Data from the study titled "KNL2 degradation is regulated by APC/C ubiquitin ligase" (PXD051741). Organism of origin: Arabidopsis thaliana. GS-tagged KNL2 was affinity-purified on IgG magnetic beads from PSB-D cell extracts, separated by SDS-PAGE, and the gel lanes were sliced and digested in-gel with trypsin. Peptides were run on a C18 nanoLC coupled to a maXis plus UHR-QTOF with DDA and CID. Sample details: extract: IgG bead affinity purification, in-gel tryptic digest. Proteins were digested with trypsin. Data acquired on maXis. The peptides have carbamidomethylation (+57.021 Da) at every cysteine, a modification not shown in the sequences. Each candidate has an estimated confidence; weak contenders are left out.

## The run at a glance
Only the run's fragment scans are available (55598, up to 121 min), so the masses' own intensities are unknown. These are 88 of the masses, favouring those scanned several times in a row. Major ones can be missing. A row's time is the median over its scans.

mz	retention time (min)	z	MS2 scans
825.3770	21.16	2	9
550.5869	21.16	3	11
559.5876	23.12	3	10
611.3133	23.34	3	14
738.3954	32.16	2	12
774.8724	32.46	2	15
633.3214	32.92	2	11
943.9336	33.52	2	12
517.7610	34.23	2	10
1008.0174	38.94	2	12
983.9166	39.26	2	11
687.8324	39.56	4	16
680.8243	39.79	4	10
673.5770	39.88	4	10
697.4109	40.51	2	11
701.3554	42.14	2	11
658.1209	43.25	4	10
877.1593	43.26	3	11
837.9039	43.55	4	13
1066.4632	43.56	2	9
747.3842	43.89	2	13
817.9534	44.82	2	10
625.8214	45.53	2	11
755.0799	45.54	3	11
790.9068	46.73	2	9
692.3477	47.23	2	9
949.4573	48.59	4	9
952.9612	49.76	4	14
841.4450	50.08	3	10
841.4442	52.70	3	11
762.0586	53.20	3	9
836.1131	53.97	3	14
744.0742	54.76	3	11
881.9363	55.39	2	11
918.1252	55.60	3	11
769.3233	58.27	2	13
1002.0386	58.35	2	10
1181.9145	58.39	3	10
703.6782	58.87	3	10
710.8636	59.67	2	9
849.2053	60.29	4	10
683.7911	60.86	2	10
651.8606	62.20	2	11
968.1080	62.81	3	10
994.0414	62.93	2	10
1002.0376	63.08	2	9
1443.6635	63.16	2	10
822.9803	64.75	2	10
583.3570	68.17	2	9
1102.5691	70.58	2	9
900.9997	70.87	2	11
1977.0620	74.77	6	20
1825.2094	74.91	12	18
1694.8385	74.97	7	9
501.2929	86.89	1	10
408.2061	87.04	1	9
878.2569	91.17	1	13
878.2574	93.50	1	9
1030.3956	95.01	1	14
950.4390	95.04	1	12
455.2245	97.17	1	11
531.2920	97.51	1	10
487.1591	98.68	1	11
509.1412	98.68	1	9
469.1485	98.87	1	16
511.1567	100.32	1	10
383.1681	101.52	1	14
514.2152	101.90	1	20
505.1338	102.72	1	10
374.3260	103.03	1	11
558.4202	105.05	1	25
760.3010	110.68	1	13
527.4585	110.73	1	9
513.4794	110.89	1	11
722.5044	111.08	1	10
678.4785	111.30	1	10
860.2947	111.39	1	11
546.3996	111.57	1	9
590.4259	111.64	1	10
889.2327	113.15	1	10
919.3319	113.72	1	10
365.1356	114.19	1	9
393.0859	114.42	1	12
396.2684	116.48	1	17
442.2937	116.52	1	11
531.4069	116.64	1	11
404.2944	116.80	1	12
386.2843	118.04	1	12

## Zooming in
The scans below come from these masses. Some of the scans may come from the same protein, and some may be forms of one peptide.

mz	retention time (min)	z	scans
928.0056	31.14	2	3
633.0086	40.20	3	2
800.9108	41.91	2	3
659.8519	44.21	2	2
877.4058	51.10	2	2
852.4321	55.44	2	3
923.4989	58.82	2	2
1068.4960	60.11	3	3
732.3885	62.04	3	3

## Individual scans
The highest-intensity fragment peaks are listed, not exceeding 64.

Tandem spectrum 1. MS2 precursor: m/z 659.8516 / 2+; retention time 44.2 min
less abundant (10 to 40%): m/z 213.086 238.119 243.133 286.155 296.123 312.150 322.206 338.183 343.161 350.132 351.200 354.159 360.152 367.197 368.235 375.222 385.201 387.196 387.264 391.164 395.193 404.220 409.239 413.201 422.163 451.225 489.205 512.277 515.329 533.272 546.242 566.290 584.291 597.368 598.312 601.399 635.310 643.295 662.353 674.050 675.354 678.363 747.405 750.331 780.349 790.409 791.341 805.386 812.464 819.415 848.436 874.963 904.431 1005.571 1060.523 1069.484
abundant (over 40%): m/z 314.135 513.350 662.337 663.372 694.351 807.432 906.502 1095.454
Fragment assignments:
- 566.290: y4
- 694.351: y5 +Q
- 807.432: y6 +L
- 404.220: y6++
- 906.502: y7 +V
- 1005.571: y8 +V
- 213.086: b2 +[Delta:H(2)C(2)]-EG
- 314.135: b3 +T
- 413.201: b4 +V
- 790.409: y6-NH3
- 296.123: b3-H2O
- 395.193: b4-H2O
First choice: [Delta:H(2)C(2)]-EGTVVLQYEVR [highly likely]
Protein: Calnexin homolog 1 (CNX1, P29402)

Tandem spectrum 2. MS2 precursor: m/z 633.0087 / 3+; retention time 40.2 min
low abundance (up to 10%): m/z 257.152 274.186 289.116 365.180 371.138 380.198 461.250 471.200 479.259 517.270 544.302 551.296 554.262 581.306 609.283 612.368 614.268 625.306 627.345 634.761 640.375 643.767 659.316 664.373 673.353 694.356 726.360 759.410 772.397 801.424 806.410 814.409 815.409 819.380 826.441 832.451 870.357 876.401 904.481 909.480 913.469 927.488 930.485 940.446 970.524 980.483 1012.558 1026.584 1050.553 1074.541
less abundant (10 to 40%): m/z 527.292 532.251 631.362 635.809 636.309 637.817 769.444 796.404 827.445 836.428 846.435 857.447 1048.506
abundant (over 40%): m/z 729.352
Fragment assignments:
- 274.186: y2 +VR
- 517.270: y4 +NE
- 729.352: y6 +PD
- 365.180: y6++
- 857.447: y7 +K
- 970.524: y8 +L
- 759.410: y13++
- 581.306: y15+++ +SH
- 380.198: b3 +[Acetyl]-LSH
- 479.259: b4 +V
- 814.409: b7 +YTA
- 927.488: b8 +I
- 461.250: b4-H2O
- 796.404: b7-H2O
- 909.480: b8-H2O
- 627.345: parent-NH3+++
First choice: [Acetyl]-LSHVYTAILKPDNEVR [more likely than not]
Protein: Calnexin homolog 1 (CNX1, P29402), if the peptide is right

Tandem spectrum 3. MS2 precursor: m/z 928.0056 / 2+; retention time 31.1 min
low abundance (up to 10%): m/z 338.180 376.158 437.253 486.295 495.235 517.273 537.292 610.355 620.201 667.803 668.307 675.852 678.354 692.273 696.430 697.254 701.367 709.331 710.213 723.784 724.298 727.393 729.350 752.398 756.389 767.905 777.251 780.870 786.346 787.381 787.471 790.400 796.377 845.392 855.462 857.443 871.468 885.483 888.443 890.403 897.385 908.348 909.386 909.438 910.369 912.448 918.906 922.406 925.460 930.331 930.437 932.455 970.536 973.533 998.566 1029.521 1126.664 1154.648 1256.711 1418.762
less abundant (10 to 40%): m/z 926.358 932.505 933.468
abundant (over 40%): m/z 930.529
Fragment assignments:
- 517.273: y4
- 729.350: y6 +PD
- 857.443: y7 +K
- 970.536: y8 +L
- 1154.648: y10 +AI
- 1418.762: y12 +YT
- 871.468: y15++ +SHV
- 338.180: b3 +LSH
- 437.253: b4 +V
- 701.367: b6 +YT
- 885.483: b8 +AI
- 998.566: b9 +L
- 1126.664: b10 +K
First choice: LSHVYTAILKPDNEVR [highly likely]
Protein: Calnexin homolog 1 (CNX1, P29402)

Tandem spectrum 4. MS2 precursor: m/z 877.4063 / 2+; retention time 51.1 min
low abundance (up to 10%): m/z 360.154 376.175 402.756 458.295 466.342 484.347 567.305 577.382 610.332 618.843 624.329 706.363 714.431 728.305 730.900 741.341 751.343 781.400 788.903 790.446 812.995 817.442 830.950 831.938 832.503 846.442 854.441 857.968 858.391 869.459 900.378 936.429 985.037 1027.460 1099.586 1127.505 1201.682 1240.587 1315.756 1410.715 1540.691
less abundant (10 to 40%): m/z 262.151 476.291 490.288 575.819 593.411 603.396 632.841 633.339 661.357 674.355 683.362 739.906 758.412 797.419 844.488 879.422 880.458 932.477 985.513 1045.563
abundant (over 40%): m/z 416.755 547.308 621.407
Fragment assignments:
- 900.378: y7
- 1127.505: y9 +NL
- 1240.587: y10 +L
- 1540.691: y13 +NDA
- 854.441: b8
First choice: NVNDALNLFTEM[Oxidation]DNK [highly likely]
Protein: Uncharacterized protein (AN1_LOCUS5266, A0A654EKE4) (or a close relative)

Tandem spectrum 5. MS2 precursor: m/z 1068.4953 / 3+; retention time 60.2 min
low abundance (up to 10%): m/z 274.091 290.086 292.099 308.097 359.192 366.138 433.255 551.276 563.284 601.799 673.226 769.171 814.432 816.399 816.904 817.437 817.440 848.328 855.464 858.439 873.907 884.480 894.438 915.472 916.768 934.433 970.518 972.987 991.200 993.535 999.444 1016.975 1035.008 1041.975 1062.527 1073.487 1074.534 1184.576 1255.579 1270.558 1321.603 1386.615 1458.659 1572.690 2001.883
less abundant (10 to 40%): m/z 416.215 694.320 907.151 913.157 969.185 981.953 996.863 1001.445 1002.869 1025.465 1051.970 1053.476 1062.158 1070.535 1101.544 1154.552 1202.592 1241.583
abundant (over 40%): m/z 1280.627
Fragment assignments:
- 359.192: y3 +PDK
- 416.215: y4 +G
- 563.284: y5 +F
- 694.320: y6 +M
- 894.438: y8 +SI
- 1154.552: y10 +PY
- 1241.583: y11 +S
- 1572.690: y14 +DSE
- 2001.883: y18
- 1001.445: y18++
- 1051.970: y19++ +T
- 433.255: b3 +YLR
- 858.439: b7
- 915.472: b8 +G
- 1101.544: b9 +W
- 551.276: b9++
- 1202.592: b10 +T
- 601.799: b10++
- 816.399: b14++
- 873.907: b15++ +D
- 981.953: b17++ +SE
- 1025.465: b18++ +S
- 1255.579: b22++
- 1184.576: b10-H2O
- 816.904: b14++ isotope
First choice: YLRPQEAGWTPQGFDSESPYSIMFGPDK [almost certain]
Protein: Calnexin homolog 1 (CNX1, P29402)

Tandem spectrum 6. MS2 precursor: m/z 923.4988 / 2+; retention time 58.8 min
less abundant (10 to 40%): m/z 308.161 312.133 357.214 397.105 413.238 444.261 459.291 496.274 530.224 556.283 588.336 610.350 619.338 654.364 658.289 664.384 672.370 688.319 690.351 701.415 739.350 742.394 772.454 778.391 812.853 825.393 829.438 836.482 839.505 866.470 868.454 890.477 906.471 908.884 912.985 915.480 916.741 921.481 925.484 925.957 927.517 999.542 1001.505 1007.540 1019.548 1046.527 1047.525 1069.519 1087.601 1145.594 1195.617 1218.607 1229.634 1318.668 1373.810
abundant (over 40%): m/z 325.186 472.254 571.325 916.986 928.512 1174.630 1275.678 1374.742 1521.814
Fragment assignments:
- 459.291: y4
- 588.336: y5 +E
- 701.415: y6 +L
- 772.454: y7 +A
- 1087.601: y10 +DSL
- 1174.630: y11 +S
- 1275.678: y12 +T
- 1374.742: y13 +V
- 1521.814: y14 +F
- 866.470: y16++ +PI
- 325.186: b3 +NPI
- 472.254: b4 +F
- 571.325: b5 +V
- 672.370: b6 +T
- 308.161: b3-NH3
- 654.364: b6-H2O
- 444.261: a4
First choice: NPIFVTSDSLALEALQK [highly likely]; else NPIFVTSDSLAIEALQK [less likely]
Protein: CBS domain-containing protein CBSCBSPB3 (CBSCBSPB3, Q9LF97) (or a close relative)
Likely also present: AIDILTAM[Oxidation]AVPVELTDR, 2+, precursor 922.49. Ions: b4 413.238, y7 829.438, y8 928.512, y9 999.542, y12 1318.668

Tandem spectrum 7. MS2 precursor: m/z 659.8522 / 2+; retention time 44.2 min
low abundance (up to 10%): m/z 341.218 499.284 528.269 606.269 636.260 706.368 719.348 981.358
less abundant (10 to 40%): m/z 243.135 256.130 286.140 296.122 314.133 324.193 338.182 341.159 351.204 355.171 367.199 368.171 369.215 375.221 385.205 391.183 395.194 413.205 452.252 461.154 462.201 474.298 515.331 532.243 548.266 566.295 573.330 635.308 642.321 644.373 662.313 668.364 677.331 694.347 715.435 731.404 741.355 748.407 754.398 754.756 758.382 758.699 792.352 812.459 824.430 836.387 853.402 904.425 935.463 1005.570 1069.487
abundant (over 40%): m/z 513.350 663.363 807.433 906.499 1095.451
The same precursor as scan 1 and at about the same time. Recurring here: scan 1's b3, b4, y4, y5, y6, y7 and y8.
Fragment assignments:
- 566.295: y4
- 694.347: y5 +Q
- 807.433: y6 +L
- 906.499: y7 +V
- 1005.570: y8 +V
- 314.133: b3 +[Delta:H(2)C(2)]-EGT
- 413.205: b4 +V
- 677.331: y5-NH3
- 296.122: b3-H2O
- 395.194: b4-H2O
- 286.140: a3
- 385.205: a4
- 341.218: internal-VLQ
First choice: [Delta:H(2)C(2)]-EGTVVLQYEVR [more likely than not]
Protein: Calnexin homolog 1 (CNX1, P29402), if the peptide is right

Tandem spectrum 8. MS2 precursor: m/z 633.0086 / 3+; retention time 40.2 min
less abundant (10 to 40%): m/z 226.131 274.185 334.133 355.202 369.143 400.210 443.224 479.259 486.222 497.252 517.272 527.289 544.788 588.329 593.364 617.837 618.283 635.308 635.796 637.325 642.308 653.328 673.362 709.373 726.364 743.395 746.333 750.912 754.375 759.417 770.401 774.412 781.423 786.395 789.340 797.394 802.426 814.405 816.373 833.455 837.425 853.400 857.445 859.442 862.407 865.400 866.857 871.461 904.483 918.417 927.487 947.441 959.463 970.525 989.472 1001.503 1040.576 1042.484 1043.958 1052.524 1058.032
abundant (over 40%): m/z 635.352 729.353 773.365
Compared with scan 3, this peptide measures about 42.01 Da heavier. Recurring here: scan 3's y4, y6, y7, y8 and y15++. Moved by the same mass: scan 3's b4 to 479.259, b8 to 927.487, b9 to 1040.576.
Fragment assignments:
- 274.185: y2 +VR
- 517.272: y4 +NE
- 729.353: y6 +PD
- 857.445: y7 +K
- 970.525: y8 +L
- 759.417: y13++
- 871.461: y15++ +SH
- 479.259: b4
- 814.405: b7 +YTA
- 927.487: b8 +I
- 1040.576: b9 +L
- 750.912: y13-NH3++
First choice: [Acetyl]-LSHVYTAILKPDNEVR [more likely than not]
Protein: Calnexin homolog 1 (CNX1, P29402), if the peptide is right

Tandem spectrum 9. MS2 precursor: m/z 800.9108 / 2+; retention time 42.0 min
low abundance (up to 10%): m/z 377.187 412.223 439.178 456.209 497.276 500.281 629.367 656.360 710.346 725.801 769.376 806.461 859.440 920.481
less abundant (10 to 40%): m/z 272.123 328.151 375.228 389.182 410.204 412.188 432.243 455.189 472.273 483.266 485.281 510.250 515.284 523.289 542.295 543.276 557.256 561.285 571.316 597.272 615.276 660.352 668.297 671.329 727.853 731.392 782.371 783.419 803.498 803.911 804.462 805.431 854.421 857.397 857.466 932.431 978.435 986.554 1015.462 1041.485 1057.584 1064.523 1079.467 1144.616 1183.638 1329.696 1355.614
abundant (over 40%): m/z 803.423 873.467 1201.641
Fragment assignments:
- 375.228: y3 +VEK
- 432.243: y4 +G
- 561.285: y5 +E
- 660.352: y6 +V
- 731.392: y7 +A
- 873.467: y9 +AA
- 986.554: y10 +L
- 1057.584: y11 +A
- 1144.616: y12 +S
- 1201.641: y13 +G
- 1329.696: y14 +Q
- 272.123: b3 +AAE
- 615.276: b7
- 543.276: y5-H2O
- 1183.638: y13-H2O
- 710.346: b8-H2O
- 782.371: b9-NH3
First choice: AAEQGSALAAAVEGVEK [almost certain]
Protein: CBS domain-containing protein CBSCBSPB3 (CBSCBSPB3, Q9LF97)

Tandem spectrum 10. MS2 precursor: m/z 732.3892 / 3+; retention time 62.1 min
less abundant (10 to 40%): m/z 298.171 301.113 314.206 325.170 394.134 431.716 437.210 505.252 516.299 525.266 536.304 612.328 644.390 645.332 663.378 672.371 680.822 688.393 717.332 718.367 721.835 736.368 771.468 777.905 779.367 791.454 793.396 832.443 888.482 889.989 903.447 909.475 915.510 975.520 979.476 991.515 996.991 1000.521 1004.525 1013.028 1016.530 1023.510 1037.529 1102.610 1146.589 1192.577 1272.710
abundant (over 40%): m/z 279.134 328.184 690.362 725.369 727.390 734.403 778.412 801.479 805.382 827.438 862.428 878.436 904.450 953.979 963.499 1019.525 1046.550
Fragment assignments:
- 725.369: y6
- 862.428: y7 +H
- 431.716: y7++
- 975.520: y8 +I
- 727.390: y12++
- 777.905: y13++ +T
- 827.438: y14++ +V
- 963.499: y17++ +GNT
- 1013.028: y18++ +V
- 718.367: y12-H2O++
- 1004.525: y18-NH3++
- 525.266: b6-NH3
First choice: GLVGNTVTYTTLIHGFFQAR [highly likely]
Protein: Uncharacterized protein (AN1_LOCUS5266, A0A654EKE4) (or a close relative)

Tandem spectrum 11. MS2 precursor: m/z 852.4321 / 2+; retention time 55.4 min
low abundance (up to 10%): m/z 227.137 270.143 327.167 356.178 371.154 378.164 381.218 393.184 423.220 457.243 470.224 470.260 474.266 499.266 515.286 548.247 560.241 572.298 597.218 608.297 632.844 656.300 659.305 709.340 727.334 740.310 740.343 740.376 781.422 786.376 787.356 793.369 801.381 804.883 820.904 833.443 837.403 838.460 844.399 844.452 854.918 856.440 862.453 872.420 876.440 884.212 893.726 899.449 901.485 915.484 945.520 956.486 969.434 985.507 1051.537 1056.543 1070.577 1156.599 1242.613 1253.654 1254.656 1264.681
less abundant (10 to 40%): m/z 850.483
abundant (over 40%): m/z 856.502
Fragment assignments:
- 381.218: y3 +SFK
- 786.376: y7
- 899.449: y8 +L
- 956.486: y9 +G
- 1156.599: y11 +SL
- 1253.654: y12 +P
- 470.224: y9-NH3++
- 270.143: b3-H2O
First choice: LSSYPSLGLGNSFSFK [highly likely]
Protein: CBS domain-containing protein CBSCBSPB3 (CBSCBSPB3, Q9LF97)

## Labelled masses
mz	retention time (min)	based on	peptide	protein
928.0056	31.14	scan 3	LSHVYTAILKPDNEVR	CNX1
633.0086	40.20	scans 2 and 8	[Acetyl]-LSHVYTAILKPDNEVR (uncertain)	CNX1, if the peptide is right
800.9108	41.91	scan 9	AAEQGSALAAAVEGVEK	CBSCBSPB3
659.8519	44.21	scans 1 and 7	[Delta:H(2)C(2)]-EGTVVLQYEVR	CNX1
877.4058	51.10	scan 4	NVNDALNLFTEM[Oxidation]DNK	Uncharacterized protein (A0A654EKE4) (or a close relative)
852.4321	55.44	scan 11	LSSYPSLGLGNSFSFK	CBSCBSPB3
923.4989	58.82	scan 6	NPIFVTSDSLALEALQK	CBSCBSPB3 (or a close relative)
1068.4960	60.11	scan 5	YLRPQEAGWTPQGFDSESPYSIMFGPDK	CNX1
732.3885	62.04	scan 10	GLVGNTVTYTTLIHGFFQAR	Uncharacterized protein (A0A654EKE4) (or a close relative)

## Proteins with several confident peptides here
- Scans 1, 3 and 5: 3 peptides of Calnexin homolog 1 (CNX1, P29402). These scans cover residues 91-101, 115-142 and 179-194 of its 530 residues. Scans 2, 7 and 8 may belong here too.
- Scans 4 and 10: 2 peptides of Uncharacterized protein (AN1_LOCUS5266, A0A654EKE4). These scans cover residues 271-285 and 426-445 of its 630 residues. Each could also come from a close relative.
- Scans 6, 9 and 11: 3 peptides of CBS domain-containing protein CBSCBSPB3 (CBSCBSPB3, Q9LF97). These scans cover residues 137-153, 190-206 and 405-420 of its 556 residues. 1 of the peptides could also come from a close relative.